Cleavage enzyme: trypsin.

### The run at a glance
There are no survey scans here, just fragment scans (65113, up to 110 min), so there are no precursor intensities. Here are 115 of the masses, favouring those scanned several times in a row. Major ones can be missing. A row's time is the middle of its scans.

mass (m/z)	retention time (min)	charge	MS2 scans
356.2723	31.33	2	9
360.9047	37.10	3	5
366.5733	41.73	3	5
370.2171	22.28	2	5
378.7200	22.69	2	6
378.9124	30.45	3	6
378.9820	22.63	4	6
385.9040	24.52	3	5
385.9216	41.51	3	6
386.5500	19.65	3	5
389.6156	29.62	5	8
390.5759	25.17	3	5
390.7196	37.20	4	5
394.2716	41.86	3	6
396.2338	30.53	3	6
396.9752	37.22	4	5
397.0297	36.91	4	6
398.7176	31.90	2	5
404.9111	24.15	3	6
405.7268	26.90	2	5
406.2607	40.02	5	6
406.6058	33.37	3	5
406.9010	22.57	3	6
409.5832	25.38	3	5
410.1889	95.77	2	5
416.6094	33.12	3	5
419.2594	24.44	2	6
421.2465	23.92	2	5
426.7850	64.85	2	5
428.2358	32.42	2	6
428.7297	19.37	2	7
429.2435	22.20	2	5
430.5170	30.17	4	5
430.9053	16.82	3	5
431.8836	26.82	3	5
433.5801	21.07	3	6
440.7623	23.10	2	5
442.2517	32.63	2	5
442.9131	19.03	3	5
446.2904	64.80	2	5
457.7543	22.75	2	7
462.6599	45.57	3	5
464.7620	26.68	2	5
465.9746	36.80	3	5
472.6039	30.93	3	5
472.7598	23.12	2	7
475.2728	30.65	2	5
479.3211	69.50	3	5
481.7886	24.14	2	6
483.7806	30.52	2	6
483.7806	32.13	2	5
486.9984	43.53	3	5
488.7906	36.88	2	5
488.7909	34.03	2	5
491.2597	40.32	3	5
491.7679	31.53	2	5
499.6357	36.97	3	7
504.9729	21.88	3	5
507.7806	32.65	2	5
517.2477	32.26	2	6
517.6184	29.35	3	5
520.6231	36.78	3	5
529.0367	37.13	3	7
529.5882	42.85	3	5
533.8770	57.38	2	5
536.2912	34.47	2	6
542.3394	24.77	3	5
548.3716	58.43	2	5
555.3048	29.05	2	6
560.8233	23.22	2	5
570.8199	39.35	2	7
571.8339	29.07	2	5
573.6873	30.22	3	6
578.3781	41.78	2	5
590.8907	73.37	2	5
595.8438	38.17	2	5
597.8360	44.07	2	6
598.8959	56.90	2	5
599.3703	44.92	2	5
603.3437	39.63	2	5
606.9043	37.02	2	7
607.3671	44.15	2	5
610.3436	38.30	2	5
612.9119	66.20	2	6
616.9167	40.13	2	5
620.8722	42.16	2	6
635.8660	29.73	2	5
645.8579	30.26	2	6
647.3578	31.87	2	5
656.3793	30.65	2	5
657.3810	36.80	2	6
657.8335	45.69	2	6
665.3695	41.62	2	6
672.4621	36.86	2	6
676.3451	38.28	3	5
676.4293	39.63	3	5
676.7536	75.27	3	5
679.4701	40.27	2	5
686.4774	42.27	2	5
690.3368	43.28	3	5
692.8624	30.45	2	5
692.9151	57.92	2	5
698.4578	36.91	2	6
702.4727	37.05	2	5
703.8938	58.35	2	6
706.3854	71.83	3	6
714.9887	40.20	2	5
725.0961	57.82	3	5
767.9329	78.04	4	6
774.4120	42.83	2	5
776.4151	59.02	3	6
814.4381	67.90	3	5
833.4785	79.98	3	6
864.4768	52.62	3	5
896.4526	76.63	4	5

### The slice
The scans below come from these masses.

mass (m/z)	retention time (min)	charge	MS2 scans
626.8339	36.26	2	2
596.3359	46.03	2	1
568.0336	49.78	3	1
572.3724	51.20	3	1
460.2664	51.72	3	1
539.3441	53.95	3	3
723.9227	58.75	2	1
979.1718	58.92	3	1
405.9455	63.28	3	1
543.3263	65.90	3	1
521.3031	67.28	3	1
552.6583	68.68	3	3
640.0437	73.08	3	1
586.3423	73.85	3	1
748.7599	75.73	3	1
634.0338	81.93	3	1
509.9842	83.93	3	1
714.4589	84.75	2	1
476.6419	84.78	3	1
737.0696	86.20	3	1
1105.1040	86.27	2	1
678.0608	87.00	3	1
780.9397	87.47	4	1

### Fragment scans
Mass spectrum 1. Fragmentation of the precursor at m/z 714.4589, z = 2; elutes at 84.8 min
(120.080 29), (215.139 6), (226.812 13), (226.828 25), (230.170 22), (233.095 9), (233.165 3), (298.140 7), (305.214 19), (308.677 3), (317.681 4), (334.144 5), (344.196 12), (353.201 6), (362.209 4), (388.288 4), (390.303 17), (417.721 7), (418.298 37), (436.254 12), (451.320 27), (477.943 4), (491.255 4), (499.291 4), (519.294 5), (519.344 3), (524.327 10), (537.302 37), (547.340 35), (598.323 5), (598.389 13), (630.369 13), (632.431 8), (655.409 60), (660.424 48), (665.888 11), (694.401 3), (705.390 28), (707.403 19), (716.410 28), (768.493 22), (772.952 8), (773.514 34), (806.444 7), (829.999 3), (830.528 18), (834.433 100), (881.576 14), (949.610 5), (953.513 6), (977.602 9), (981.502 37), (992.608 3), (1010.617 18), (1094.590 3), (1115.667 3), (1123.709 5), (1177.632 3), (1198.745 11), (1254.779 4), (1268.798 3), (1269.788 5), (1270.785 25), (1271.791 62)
Interpretation: (tmtpro)-IELIGFK(tmtpro) - secure, 99%
Assignments:
m/z 120.080: Imm-F
m/z 305.214: intact tag
m/z 390.303: a1
m/z 418.298: b1
m/z 451.320: y1
m/z 519.344: a2
m/z 547.340: b2
m/z 598.389: y2
m/z 632.431: a3
m/z 655.409: y3
m/z 660.424: b3
m/z 768.493: y4
m/z 773.514: b4
m/z 830.528: b5
m/z 881.576: y5
m/z 977.602: b6
m/z 992.608: y6-H2O
m/z 1010.617: y6

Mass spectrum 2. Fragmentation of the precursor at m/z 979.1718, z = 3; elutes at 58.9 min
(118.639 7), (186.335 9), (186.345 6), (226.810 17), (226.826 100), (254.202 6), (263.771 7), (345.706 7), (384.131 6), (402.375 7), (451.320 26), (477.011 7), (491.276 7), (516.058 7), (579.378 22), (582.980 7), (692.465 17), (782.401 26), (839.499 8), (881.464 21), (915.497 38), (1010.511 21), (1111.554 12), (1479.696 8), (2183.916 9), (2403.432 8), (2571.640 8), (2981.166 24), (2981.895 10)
Interpretation: (tmtpro)-ADYQVETTGNNETQLQM(ox)IQK(tmtpro) - probable, 90%
Assignments:
m/z 451.320: y1
m/z 491.276: b2
m/z 579.378: y2
m/z 692.465: y3
m/z 782.401: b4
m/z 839.499: y4
m/z 881.464: b5
m/z 1010.511: b6
m/z 1111.554: b7
m/z 1479.696: b11-H2O

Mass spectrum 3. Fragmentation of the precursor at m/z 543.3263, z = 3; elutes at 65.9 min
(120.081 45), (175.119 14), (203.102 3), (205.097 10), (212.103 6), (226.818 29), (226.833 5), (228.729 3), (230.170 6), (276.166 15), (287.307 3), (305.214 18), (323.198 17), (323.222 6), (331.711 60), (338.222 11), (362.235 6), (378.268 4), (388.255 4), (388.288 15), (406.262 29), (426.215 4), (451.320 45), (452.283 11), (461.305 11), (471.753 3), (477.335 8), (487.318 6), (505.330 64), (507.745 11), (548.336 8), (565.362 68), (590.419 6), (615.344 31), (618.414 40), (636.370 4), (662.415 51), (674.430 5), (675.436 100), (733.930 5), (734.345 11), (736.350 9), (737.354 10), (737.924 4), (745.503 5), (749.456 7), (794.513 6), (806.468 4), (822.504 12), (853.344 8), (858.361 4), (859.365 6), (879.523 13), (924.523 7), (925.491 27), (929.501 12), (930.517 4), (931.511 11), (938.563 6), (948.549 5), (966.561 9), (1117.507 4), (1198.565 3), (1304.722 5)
Interpretation: (tmtpro)-TVIGFGSPNK(tmtpro) - secure, 99%
Assignments:
m/z 120.081: Imm-F
m/z 205.097: GF internal
m/z 212.103: PN internal
m/z 305.214: intact tag
m/z 323.198: y3-NH3++
m/z 331.711: y3++
m/z 378.268: a1
m/z 406.262: b1
m/z 451.320: y1
m/z 477.335: a2
m/z 487.318: b2-H2O
m/z 505.330: b2
m/z 548.336: y2-NH3
m/z 565.362: y2
m/z 590.419: a3
m/z 618.414: b3
m/z 662.415: y3
m/z 675.436: b4
m/z 794.513: a5
m/z 806.468: y5
m/z 822.504: b5
m/z 879.523: b6
m/z 938.563: a7
m/z 948.549: b7-H2O
m/z 966.561: b7

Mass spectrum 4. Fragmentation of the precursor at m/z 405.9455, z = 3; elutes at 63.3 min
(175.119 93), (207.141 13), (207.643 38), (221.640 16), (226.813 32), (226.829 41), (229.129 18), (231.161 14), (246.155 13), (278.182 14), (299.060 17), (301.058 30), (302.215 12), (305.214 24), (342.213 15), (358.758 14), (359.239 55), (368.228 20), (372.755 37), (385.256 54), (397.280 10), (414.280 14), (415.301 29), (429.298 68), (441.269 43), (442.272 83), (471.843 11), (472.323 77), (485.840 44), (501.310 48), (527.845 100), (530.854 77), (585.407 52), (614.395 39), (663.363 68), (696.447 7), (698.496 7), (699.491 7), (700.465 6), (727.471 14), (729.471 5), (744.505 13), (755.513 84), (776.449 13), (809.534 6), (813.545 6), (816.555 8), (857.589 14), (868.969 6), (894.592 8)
Interpretation: (tmtpro)-RGLLILAR - secure, 99%
Assignments:
m/z 175.119: y1
m/z 229.129: y2-NH3
m/z 231.161: b1++
m/z 246.155: y2
m/z 305.214: intact tag
m/z 342.213: y3-NH3
m/z 359.239: y3
m/z 372.755: b4++
m/z 397.280: GLLI internal
m/z 429.298: b5++
m/z 472.323: y4
m/z 485.840: b6++
m/z 501.310: b2-NH3
m/z 585.407: y5
m/z 614.395: b3-NH3
m/z 698.496: y6
m/z 727.471: b4-NH3
m/z 744.505: b4
m/z 755.513: y7
m/z 857.589: b5

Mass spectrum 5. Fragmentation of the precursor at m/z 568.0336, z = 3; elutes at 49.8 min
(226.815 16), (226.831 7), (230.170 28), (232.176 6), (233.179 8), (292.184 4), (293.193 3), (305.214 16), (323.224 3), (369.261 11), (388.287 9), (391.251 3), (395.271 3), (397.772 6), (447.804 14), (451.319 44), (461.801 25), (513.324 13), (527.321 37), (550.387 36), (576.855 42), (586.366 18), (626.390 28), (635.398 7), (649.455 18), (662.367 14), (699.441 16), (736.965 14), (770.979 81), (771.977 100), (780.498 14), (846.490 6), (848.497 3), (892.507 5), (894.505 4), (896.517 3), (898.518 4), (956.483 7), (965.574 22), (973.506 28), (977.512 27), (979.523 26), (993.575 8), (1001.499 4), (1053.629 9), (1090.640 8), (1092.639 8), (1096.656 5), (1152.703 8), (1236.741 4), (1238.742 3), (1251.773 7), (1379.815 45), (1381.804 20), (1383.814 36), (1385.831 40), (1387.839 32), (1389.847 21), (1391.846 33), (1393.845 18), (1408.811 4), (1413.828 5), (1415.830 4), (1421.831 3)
Interpretation: (tmtpro)-K(tmtpro)GQMVVK(tmtpro) - secure, 99%
Assignments:
m/z 305.214: intact tag
m/z 369.261: b1++
m/z 397.772: b2++
m/z 451.319: y1
m/z 461.801: b3++
m/z 527.321: b4++
m/z 550.387: y2
m/z 576.855: b5++
m/z 626.390: b6++
m/z 649.455: y3
m/z 780.498: y4
m/z 965.574: y6
m/z 1053.629: b4
m/z 1152.703: b5
m/z 1251.773: b6

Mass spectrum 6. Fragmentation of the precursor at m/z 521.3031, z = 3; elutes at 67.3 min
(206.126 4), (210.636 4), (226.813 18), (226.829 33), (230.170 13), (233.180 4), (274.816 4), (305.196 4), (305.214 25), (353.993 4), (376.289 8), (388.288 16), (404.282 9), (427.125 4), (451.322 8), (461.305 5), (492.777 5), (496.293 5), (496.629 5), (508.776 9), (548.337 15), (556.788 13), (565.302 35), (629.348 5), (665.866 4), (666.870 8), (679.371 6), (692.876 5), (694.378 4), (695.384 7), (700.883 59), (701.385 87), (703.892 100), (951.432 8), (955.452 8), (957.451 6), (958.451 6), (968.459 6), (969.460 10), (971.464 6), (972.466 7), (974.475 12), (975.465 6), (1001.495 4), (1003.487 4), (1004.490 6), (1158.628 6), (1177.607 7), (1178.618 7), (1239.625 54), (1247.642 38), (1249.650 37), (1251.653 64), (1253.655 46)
Interpretation: no reliable match

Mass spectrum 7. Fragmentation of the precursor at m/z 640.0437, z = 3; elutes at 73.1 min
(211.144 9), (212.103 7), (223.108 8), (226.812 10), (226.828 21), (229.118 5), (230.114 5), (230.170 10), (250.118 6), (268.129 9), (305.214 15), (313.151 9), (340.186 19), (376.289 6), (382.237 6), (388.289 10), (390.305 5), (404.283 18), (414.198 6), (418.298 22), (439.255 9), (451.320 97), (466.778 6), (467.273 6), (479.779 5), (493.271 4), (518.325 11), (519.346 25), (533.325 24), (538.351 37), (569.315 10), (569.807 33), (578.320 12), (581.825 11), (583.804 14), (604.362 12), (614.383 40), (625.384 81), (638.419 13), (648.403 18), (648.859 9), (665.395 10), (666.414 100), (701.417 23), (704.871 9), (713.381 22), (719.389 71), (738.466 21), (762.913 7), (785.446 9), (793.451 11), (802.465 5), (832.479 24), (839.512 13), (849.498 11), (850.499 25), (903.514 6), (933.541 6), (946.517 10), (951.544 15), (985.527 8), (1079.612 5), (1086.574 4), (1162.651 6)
Interpretation: (tmtpro)-ITFPSTQTLSSK(tmtpro) - secure, 99%
Assignments:
m/z 212.103: TQ-H2O internal
m/z 230.114: TQ internal
m/z 305.214: intact tag
m/z 390.305: a1
m/z 414.198: PSTQ internal
m/z 418.298: b1
m/z 451.320: y1
m/z 519.346: b2
m/z 538.351: y2
m/z 625.384: y3
m/z 638.419: a3
m/z 648.403: b3-H2O
m/z 666.414: b3
m/z 738.466: y4
m/z 839.512: y5
m/z 850.499: b5
m/z 933.541: b6-H2O
m/z 951.544: b6
m/z 1079.612: b7
m/z 1162.651: b8-H2O

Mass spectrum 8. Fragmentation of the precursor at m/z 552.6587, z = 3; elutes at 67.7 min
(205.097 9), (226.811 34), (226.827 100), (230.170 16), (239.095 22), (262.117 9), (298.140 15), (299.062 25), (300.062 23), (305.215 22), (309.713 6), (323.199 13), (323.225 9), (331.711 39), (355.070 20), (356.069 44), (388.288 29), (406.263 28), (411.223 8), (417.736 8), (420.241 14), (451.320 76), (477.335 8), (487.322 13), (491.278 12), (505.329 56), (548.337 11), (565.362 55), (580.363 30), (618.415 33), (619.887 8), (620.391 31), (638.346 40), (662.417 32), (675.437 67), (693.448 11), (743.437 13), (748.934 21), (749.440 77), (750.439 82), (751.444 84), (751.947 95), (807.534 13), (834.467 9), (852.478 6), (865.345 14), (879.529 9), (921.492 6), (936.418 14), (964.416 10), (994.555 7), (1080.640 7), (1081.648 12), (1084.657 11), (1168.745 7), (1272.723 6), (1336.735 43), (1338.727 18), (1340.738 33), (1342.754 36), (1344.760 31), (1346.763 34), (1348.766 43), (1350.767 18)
Against scan 3, this peptide measures about 28.00 Da heavier. The peaks in common include that scan's b2, b3, b4, b6, y1, y2, y3 and y3++. Shifted by that mass: scan 3's b7 to 994.555, y5 to 834.467.
Interpretation: (tmtpro)-TVIGFGS(fo)PNK(tmtpro) - probable, 90%
Assignments:
m/z 262.117: GFG internal
m/z 305.215: intact tag
m/z 323.199: y3-NH3++
m/z 331.711: y3++
m/z 406.263: b1
m/z 417.736: y5++
m/z 451.320: y1
m/z 477.335: a2
m/z 487.322: b2-H2O
m/z 505.329: b2
m/z 548.337: y2-NH3
m/z 565.362: y2
m/z 618.415: b3
m/z 662.417: y3
m/z 675.437: b4
m/z 834.467: y5
m/z 879.529: b6
m/z 994.555: b7

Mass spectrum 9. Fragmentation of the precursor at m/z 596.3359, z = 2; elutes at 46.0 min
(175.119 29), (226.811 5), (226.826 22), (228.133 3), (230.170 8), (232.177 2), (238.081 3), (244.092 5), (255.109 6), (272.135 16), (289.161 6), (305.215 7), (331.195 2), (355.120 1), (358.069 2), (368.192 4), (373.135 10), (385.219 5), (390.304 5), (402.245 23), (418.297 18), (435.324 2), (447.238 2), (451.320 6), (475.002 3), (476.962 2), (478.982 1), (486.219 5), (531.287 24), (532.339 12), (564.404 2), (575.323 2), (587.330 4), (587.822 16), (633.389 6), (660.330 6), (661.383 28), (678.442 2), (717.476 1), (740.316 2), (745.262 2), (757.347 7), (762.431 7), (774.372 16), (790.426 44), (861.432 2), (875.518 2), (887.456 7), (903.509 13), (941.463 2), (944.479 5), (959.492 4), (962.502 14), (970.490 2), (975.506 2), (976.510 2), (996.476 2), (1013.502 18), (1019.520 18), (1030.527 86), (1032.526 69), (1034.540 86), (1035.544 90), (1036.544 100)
Interpretation: (tmtpro)-LNEELNR - probable, 95%
Assignments:
m/z 175.119: y1
m/z 272.135: y2-NH3
m/z 289.161: y2
m/z 305.215: intact tag
m/z 373.135: NEE internal
m/z 385.219: y3-NH3
m/z 390.304: a1
m/z 402.245: y3
m/z 418.297: b1
m/z 486.219: NEEL internal
m/z 531.287: y4
m/z 532.339: b2
m/z 587.330: prec-H2O++
m/z 587.822: prec-NH3++
m/z 633.389: a3
m/z 660.330: y5
m/z 661.383: b3
m/z 757.347: y6-NH3
m/z 762.431: a4
m/z 774.372: y6
m/z 790.426: b4
m/z 875.518: a5
m/z 903.509: b5

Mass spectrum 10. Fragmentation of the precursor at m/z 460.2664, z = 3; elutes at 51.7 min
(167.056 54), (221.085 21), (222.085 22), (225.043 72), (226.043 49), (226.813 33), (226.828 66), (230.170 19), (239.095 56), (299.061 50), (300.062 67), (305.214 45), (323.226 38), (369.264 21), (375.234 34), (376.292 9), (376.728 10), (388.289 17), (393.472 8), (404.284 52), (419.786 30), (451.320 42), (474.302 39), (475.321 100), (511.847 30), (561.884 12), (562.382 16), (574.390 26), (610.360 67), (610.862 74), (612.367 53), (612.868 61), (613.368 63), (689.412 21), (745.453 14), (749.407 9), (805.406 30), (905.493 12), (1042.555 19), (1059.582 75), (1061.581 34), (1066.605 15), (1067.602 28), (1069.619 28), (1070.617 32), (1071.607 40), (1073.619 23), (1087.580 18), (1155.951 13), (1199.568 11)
Interpretation: (tmtpro)-VAVDSEVTVR - secure, 99%
Assignments:
m/z 305.214: intact tag
m/z 375.234: y3
m/z 376.292: a1
m/z 404.284: b1
m/z 474.302: y4
m/z 475.321: b2
m/z 574.390: b3
m/z 689.412: b4
m/z 805.406: y7
m/z 905.493: b6

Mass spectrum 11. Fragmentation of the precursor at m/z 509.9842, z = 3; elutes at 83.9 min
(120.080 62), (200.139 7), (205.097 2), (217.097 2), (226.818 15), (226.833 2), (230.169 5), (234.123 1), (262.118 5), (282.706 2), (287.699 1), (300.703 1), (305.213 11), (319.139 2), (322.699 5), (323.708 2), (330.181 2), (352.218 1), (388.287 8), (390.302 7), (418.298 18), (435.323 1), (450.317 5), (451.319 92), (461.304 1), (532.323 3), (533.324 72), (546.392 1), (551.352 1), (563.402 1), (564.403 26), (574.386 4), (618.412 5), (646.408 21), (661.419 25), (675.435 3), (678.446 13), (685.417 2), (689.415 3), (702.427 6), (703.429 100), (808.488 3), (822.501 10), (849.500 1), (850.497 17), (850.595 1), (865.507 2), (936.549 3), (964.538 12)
Interpretation: (tmtpro)-IDLGFNLK(tmtpro) - secure, 99%
Assignments:
m/z 120.080: Imm-F
m/z 205.097: GF internal
m/z 234.123: FN-CO internal
m/z 262.118: FN internal
m/z 282.706: y2++
m/z 305.213: intact tag
m/z 319.139: GFN internal
m/z 390.302: a1
m/z 418.298: b1
m/z 451.319: y1
m/z 533.324: b2
m/z 546.392: y2-H2O
m/z 564.403: y2
m/z 618.412: a3
m/z 646.408: b3
m/z 661.419: y3-NH3
m/z 675.435: a4
m/z 678.446: y3
m/z 685.417: b4-H2O
m/z 703.429: b4
m/z 808.488: y4-NH3
m/z 822.501: a5
m/z 850.497: b5
m/z 865.507: y5-NH3
m/z 936.549: a6
m/z 964.538: b6

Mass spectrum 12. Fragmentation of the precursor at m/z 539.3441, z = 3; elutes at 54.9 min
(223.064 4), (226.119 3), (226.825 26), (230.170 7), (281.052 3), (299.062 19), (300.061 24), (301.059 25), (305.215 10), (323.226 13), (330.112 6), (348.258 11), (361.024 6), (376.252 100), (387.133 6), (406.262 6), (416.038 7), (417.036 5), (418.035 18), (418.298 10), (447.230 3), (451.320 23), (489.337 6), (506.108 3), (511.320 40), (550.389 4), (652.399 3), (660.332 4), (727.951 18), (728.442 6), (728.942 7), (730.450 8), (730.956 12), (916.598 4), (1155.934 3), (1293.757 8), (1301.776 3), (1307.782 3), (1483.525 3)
Interpretation: no reliable match

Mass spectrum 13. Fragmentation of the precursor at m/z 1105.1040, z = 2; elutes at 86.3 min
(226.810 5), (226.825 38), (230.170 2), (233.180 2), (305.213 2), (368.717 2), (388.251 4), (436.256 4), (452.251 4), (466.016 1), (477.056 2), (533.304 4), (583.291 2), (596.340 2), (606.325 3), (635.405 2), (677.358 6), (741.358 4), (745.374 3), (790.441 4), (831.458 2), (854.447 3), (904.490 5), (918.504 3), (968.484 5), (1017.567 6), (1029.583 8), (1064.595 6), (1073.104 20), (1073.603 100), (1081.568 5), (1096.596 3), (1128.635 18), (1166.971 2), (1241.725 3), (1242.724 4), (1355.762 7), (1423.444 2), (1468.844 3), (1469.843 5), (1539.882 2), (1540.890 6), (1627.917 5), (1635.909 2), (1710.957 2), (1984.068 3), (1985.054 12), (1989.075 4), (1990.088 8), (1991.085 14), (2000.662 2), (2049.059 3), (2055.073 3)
Interpretation: (tmtpro)-M(ox)MSALNLPLSGIQSTLGR - favoured, 80% or (tmtpro)-MM(ox)SALNLPLSGIQSTLGR - outside chance, 20%
Positional isomers that this scan does not fully resolve.
Assignments for the first candidate:
m/z 305.213: intact tag
m/z 452.251: b1
m/z 533.304: y5
m/z 583.291: b2
m/z 606.325: b3-CH4SO
m/z 677.358: b4-CH4SO
m/z 741.358: b4
m/z 790.441: b5-CH4SO
m/z 854.447: b5
m/z 904.490: b6-CH4SO
m/z 918.504: y9
m/z 968.484: b6
m/z 1017.567: b7-CH4SO
m/z 1073.104: prec-CH4SO++
m/z 1081.568: b7
m/z 1096.596: prec-NH3++
m/z 1128.635: y11
m/z 1241.725: y12
m/z 1242.724: y12 isotope
m/z 1355.762: y13
m/z 1468.844: y14
m/z 1469.843: y14 isotope
m/z 1539.882: y15

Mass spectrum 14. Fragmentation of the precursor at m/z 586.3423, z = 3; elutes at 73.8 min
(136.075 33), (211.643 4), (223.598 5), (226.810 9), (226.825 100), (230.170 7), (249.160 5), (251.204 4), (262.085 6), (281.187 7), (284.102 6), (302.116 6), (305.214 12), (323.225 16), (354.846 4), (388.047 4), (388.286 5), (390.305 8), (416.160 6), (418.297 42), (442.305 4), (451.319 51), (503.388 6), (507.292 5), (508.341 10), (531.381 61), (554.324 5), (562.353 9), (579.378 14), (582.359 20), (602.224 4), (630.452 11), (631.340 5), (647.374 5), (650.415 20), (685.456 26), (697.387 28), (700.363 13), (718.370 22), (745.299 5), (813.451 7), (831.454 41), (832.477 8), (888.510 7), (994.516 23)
Interpretation: (tmtpro)-YYSLYIAQK(tmtpro) - secure, 98%
Assignments:
m/z 136.075: Imm-Y
m/z 305.214: intact tag
m/z 451.319: y1
m/z 562.353: y2-NH3
m/z 579.378: y2
m/z 631.340: b2
m/z 650.415: y3
m/z 700.363: b3-H2O
m/z 718.370: b3
m/z 813.451: b4-H2O
m/z 831.454: b4
m/z 994.516: b5

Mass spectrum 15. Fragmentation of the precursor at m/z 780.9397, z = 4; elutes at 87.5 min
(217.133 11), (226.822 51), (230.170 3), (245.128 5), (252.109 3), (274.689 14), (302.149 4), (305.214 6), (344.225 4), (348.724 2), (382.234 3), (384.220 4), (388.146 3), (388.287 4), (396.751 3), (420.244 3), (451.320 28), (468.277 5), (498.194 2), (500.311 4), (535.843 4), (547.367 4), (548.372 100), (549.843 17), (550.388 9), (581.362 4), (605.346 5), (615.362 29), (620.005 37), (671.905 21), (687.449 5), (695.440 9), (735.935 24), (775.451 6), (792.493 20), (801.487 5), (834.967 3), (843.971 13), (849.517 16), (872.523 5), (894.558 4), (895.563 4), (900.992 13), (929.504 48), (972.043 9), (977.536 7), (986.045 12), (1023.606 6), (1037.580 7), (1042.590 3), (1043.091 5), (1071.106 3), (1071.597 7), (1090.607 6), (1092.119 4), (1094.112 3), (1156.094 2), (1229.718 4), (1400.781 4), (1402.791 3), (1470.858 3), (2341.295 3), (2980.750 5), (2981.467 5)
Interpretation: (tmtpro)-DK(tmtpro)FVMLQSENGLLGMGPFPK(tmtpro) - secure, 99%
Assignments:
m/z 217.133: PF-CO internal
m/z 245.128: PF internal
m/z 274.689: y2++
m/z 302.149: GPF internal
m/z 305.214: intact tag
m/z 388.146: SENG internal
m/z 396.751: y4++
m/z 420.244: b1
m/z 451.320: y1
m/z 500.311: b3++
m/z 548.372: y2
m/z 549.843: b4++
m/z 615.362: b5++
m/z 671.905: b6++
m/z 695.440: y3
m/z 735.935: b7++
m/z 792.493: y4
m/z 834.967: b9-H2O++
m/z 843.971: b9++
m/z 849.517: y5
m/z 900.992: b10++
m/z 929.504: b11++
m/z 977.536: b12-NH3++
m/z 986.045: b12++
m/z 1037.580: y7
m/z 1042.590: b13++
m/z 1043.091: b13++ isotope
m/z 1071.106: b14++
m/z 1229.718: b5
m/z 1470.858: b7
Apparently also in the isolation window: (tmtpro)-YLTVIEQGFLANHVK(tmtpro), charge 3, m/z 780.79; its peaks: y2 550.388, b2 581.362, y3 687.449, y4 801.487, y5 872.523, b5 894.558, b6 1023.606

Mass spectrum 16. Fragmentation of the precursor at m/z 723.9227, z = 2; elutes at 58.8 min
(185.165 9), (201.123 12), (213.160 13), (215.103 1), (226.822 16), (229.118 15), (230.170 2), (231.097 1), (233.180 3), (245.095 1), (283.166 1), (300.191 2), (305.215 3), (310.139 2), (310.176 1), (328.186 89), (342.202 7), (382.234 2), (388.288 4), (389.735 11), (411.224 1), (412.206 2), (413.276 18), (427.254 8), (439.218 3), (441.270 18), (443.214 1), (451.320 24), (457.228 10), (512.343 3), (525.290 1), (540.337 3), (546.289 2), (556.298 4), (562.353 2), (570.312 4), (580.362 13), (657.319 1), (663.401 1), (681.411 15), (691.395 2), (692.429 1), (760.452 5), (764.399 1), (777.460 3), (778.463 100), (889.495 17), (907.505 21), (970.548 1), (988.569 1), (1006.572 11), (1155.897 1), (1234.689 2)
Interpretation: LVDIVEPTEK(tmtpro) - secure, 99%
Assignments:
m/z 185.165: a2
m/z 201.123: DI-CO internal
m/z 213.160: b2
m/z 215.103: VD internal
m/z 229.118: DI internal
m/z 231.097: TE internal
m/z 300.191: a3
m/z 305.215: intact tag
m/z 310.176: b3-H2O
m/z 328.186: b3
m/z 342.202: IVE internal
m/z 413.276: a4
m/z 427.254: VDIV internal
m/z 441.270: b4
m/z 451.320: y1
m/z 457.228: DIVE internal
m/z 512.343: a5
m/z 540.337: b5
m/z 562.353: y2-H2O
m/z 580.362: y2
m/z 663.401: y3-H2O
m/z 681.411: y3
m/z 760.452: y4-H2O
m/z 778.463: y4
m/z 889.495: y5-H2O
m/z 907.505: y5
m/z 988.569: y6-H2O
m/z 1006.572: y6
m/z 1234.689: y8

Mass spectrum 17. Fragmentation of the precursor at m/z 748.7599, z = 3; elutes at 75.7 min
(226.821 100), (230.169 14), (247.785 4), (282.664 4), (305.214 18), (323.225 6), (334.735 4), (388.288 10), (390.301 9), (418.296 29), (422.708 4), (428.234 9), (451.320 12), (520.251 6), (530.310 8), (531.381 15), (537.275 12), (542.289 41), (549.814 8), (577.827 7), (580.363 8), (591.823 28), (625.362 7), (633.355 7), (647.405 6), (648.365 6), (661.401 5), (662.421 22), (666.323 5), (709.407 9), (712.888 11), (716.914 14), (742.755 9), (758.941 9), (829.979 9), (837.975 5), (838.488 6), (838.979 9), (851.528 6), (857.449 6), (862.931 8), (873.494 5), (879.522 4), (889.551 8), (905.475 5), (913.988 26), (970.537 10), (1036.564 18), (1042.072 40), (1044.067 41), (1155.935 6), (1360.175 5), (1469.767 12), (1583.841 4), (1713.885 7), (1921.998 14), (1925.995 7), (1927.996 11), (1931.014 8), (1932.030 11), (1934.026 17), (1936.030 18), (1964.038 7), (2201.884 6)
Interpretation: (tmtpro)-LLMLNQEK(tmtpro)ENFTR - secure, 99%
Assignments:
m/z 305.214: intact tag
m/z 390.301: a1
m/z 418.296: b1
m/z 520.251: y4-NH3
m/z 531.381: b2
m/z 537.275: y4
m/z 549.814: y6++
m/z 662.421: b3
m/z 666.323: y5
m/z 742.755: prec-H2O+++
m/z 857.449: y11++
m/z 889.551: b5
m/z 905.475: y12-NH3++
m/z 913.988: y12++
m/z 1469.767: y9
m/z 1713.885: y11

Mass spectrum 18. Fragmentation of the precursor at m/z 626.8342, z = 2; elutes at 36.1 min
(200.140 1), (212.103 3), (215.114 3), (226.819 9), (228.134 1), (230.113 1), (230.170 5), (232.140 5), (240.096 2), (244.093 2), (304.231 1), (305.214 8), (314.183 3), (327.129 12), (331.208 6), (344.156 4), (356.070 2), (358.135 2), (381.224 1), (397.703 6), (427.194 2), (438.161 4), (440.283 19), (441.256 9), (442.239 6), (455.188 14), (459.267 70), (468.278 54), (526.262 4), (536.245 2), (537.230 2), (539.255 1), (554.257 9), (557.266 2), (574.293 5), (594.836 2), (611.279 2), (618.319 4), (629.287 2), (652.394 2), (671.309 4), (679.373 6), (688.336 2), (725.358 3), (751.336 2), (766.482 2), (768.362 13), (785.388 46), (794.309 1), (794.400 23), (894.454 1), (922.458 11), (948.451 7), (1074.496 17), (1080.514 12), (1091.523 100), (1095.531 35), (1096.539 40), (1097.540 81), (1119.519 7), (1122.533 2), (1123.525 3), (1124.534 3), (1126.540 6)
Interpretation: (tmtpro)-YPNDQVGR - secure, 99%
Assignments:
m/z 215.114: y2-NH3
m/z 232.140: y2
m/z 305.214: intact tag
m/z 314.183: y3-NH3
m/z 327.129: PND internal
m/z 331.208: y3
m/z 358.135: NDQ internal
m/z 440.283: a1
m/z 441.256: y4-H2O
m/z 442.239: y4-NH3
m/z 455.188: PNDQ internal
m/z 459.267: y4
m/z 468.278: b1
m/z 554.257: PNDQV internal
m/z 557.266: y5-NH3
m/z 574.293: y5
m/z 611.279: PNDQVG internal
m/z 618.319: prec-NH3++
m/z 671.309: y6-NH3
m/z 679.373: b3
m/z 688.336: y6
m/z 768.362: y7-NH3
m/z 785.388: y7
m/z 794.400: b4
m/z 922.458: b5

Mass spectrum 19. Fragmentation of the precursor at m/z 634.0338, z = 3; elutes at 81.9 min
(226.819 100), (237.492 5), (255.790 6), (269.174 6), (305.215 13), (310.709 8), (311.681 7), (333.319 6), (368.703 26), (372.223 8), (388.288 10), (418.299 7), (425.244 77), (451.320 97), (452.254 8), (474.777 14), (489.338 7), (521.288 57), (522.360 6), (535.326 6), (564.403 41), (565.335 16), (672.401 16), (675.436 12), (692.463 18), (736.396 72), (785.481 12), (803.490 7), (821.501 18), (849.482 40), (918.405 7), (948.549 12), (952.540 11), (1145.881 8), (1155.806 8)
Interpretation: (tmtpro)-M(ox)IGNLVMEQLK(tmtpro) - secure, 99%
Assignments:
m/z 305.215: intact tag
m/z 451.320: y1
m/z 452.254: b1
m/z 564.403: y2
m/z 565.335: b2
m/z 672.401: b4-CH4SO
m/z 675.436: y3-NH3
m/z 692.463: y3
m/z 736.396: b4
m/z 785.481: b5-CH4SO
m/z 803.490: y4-H2O
m/z 821.501: y4
m/z 849.482: b5
m/z 948.549: b6
m/z 952.540: y5

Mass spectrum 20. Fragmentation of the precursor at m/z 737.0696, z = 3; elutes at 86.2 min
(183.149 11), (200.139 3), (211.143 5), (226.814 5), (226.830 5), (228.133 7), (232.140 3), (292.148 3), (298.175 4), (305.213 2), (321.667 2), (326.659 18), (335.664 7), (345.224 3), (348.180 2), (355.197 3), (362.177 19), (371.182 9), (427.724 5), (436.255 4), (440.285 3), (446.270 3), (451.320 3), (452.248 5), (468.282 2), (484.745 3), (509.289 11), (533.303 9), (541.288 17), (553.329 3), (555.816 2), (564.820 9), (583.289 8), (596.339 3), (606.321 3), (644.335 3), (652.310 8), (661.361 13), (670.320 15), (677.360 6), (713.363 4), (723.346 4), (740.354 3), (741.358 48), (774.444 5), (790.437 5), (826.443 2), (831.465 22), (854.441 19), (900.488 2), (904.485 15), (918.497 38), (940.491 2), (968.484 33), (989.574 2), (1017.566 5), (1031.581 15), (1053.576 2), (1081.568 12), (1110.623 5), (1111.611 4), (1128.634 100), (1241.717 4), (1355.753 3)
Interpretation: (tmtpro)-M(ox)MSALNLPLSGIQSTLGR - uncertain, 50% or (tmtpro)-MM(ox)SALNLPLSGIQSTLGR - uncertain, 45%
Positional isomers that this scan does not fully resolve.
Assignments for the first candidate:
m/z 183.149: LP-CO internal
m/z 200.139: LN-CO internal
m/z 211.143: LP internal
m/z 228.133: LN internal
m/z 232.140: y2
m/z 298.175: PLS internal
m/z 305.213: intact tag
m/z 345.224: y3
m/z 355.197: PLSG internal
m/z 446.270: y4
m/z 452.248: b1
m/z 468.282: PLSGI internal
m/z 533.303: y5
m/z 555.816: y11-H2O++
m/z 564.820: y11++
m/z 583.289: b2
m/z 596.339: PLSGIQ internal
m/z 606.321: b3-CH4SO
m/z 644.335: y6-NH3
m/z 652.310: b3-H2O
m/z 661.361: y6
m/z 670.320: b3
m/z 677.360: b4-CH4SO
m/z 713.363: a4
m/z 723.346: b4-H2O
m/z 741.358: b4
m/z 774.444: y7
m/z 826.443: a5
m/z 831.465: y8
m/z 854.441: b5
m/z 900.488: y9-H2O
m/z 904.485: b6-CH4SO
m/z 918.497: y9
m/z 940.491: a6
m/z 968.484: b6
m/z 1017.566: b7-CH4SO
m/z 1031.581: y10
m/z 1053.576: a7
m/z 1081.568: b7
m/z 1110.623: y11-H2O
m/z 1111.611: y11-NH3
m/z 1128.634: y11
m/z 1241.717: y12
m/z 1355.753: y13

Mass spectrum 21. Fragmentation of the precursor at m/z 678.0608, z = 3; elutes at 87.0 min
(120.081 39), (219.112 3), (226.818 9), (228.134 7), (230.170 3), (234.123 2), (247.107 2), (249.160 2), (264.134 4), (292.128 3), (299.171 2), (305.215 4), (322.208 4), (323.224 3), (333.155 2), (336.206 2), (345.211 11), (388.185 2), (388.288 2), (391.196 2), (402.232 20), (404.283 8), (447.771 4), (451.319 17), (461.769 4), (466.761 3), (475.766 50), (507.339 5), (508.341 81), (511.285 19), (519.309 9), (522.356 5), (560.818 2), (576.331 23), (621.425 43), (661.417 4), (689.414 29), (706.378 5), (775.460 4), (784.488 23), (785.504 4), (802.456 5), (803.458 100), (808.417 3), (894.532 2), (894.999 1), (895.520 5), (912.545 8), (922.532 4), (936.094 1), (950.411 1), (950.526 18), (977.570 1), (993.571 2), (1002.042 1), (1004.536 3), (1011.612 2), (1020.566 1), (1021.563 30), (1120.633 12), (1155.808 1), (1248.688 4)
Interpretation: (tmtpro)-VDGLNFAVQYLGK(tmtpro) - secure, 99%
Assignments:
m/z 120.081: Imm-F
m/z 219.112: FA internal
m/z 228.134: LN internal
m/z 264.134: QY-CO internal
m/z 292.128: QY internal
m/z 299.171: AVQ internal
m/z 305.215: intact tag
m/z 333.155: NFA internal
m/z 391.196: VQY internal
m/z 404.283: b1
m/z 451.319: y1
m/z 508.341: y2
m/z 519.309: b2
m/z 576.331: b3
m/z 621.425: y3
m/z 661.417: a4
m/z 689.414: b4
m/z 775.460: a5
m/z 784.488: y4
m/z 803.458: b5
m/z 895.520: y5-NH3
m/z 912.545: y5
m/z 922.532: a6
m/z 950.526: b6
m/z 993.571: a7
m/z 1004.536: b7-NH3
m/z 1011.612: y6
m/z 1021.563: b7
m/z 1120.633: b8
m/z 1248.688: b9

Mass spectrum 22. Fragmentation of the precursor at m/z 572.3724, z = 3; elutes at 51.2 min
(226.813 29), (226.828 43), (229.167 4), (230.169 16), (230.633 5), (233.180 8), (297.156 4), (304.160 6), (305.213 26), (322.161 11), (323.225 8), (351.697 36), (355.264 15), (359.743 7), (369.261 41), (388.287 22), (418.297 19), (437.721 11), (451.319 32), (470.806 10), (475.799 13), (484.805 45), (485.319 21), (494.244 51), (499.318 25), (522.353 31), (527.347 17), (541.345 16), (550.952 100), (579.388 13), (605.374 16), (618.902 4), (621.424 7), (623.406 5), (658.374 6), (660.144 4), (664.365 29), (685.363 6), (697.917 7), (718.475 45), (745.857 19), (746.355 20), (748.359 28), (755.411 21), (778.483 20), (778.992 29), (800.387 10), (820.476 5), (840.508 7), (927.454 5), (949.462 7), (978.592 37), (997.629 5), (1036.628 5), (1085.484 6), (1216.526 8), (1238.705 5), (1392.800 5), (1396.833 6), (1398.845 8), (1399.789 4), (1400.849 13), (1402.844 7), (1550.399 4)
Interpretation: (tmtpro)-K(tmtpro)PYPVAK(tmtpro) - favoured, 70% or something unlisted - outside chance, 30%
Assignments:
m/z 305.213: intact tag
m/z 359.743: y4++
m/z 369.261: b1++
m/z 451.319: y1
m/z 499.318: b3++
m/z 522.353: y2
m/z 621.424: y3
m/z 718.475: y4
m/z 978.592: y6
m/z 997.629: b3

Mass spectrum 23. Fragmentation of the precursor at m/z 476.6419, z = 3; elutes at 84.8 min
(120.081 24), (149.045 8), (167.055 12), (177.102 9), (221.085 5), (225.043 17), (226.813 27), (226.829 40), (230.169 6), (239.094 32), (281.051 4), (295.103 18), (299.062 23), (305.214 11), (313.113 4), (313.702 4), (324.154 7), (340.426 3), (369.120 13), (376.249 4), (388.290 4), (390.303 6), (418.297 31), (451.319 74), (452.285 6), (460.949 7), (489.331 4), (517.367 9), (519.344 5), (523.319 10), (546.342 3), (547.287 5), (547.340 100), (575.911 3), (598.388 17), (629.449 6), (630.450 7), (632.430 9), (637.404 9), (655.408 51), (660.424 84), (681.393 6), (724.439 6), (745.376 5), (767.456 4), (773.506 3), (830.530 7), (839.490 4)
The same neutral mass as scan 1, at another charge and at about the same time. Shared peaks include that scan's b1, b2, b3, b4, b5, y1, y2 and y3.
Interpretation: (tmtpro)-IELIGFK(tmtpro) - secure, 98%
Assignments:
m/z 120.081: Imm-F
m/z 305.214: intact tag
m/z 390.303: a1
m/z 418.297: b1
m/z 451.319: y1
m/z 519.344: a2
m/z 547.340: b2
m/z 598.388: y2
m/z 632.430: a3
m/z 655.408: y3
m/z 660.424: b3
m/z 773.506: b4
m/z 830.530: b5

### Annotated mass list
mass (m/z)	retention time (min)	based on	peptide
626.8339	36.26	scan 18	(tmtpro)-YPNDQVGR
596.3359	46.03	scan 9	(tmtpro)-LNEELNR
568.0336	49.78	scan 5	(tmtpro)-K(tmtpro)GQMVVK(tmtpro)
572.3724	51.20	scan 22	(tmtpro)-K(tmtpro)PYPVAK(tmtpro) (uncertain)
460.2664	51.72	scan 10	(tmtpro)-VAVDSEVTVR
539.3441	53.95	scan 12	unlabelled
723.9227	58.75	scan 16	LVDIVEPTEK(tmtpro)
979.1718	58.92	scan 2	(tmtpro)-ADYQVETTGNNETQLQM(ox)IQK(tmtpro)
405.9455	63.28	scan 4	(tmtpro)-RGLLILAR
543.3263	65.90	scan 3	(tmtpro)-TVIGFGSPNK(tmtpro)
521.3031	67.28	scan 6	unlabelled
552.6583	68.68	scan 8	(tmtpro)-TVIGFGS(fo)PNK(tmtpro)
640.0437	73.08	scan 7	(tmtpro)-ITFPSTQTLSSK(tmtpro)
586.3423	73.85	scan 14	(tmtpro)-YYSLYIAQK(tmtpro)
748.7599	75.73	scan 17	(tmtpro)-LLMLNQEK(tmtpro)ENFTR
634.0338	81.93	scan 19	(tmtpro)-M(ox)IGNLVMEQLK(tmtpro)
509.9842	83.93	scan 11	(tmtpro)-IDLGFNLK(tmtpro)
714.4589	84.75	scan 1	(tmtpro)-IELIGFK(tmtpro)
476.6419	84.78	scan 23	(tmtpro)-IELIGFK(tmtpro)
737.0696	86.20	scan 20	(tmtpro)-M(ox)MSALNLPLSGIQSTLGR (site uncertain)
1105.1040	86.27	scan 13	(tmtpro)-M(ox)MSALNLPLSGIQSTLGR (site uncertain)
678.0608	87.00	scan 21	(tmtpro)-VDGLNFAVQYLGK(tmtpro)
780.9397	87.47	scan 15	(tmtpro)-DK(tmtpro)FVMLQSENGLLGMGPFPK(tmtpro)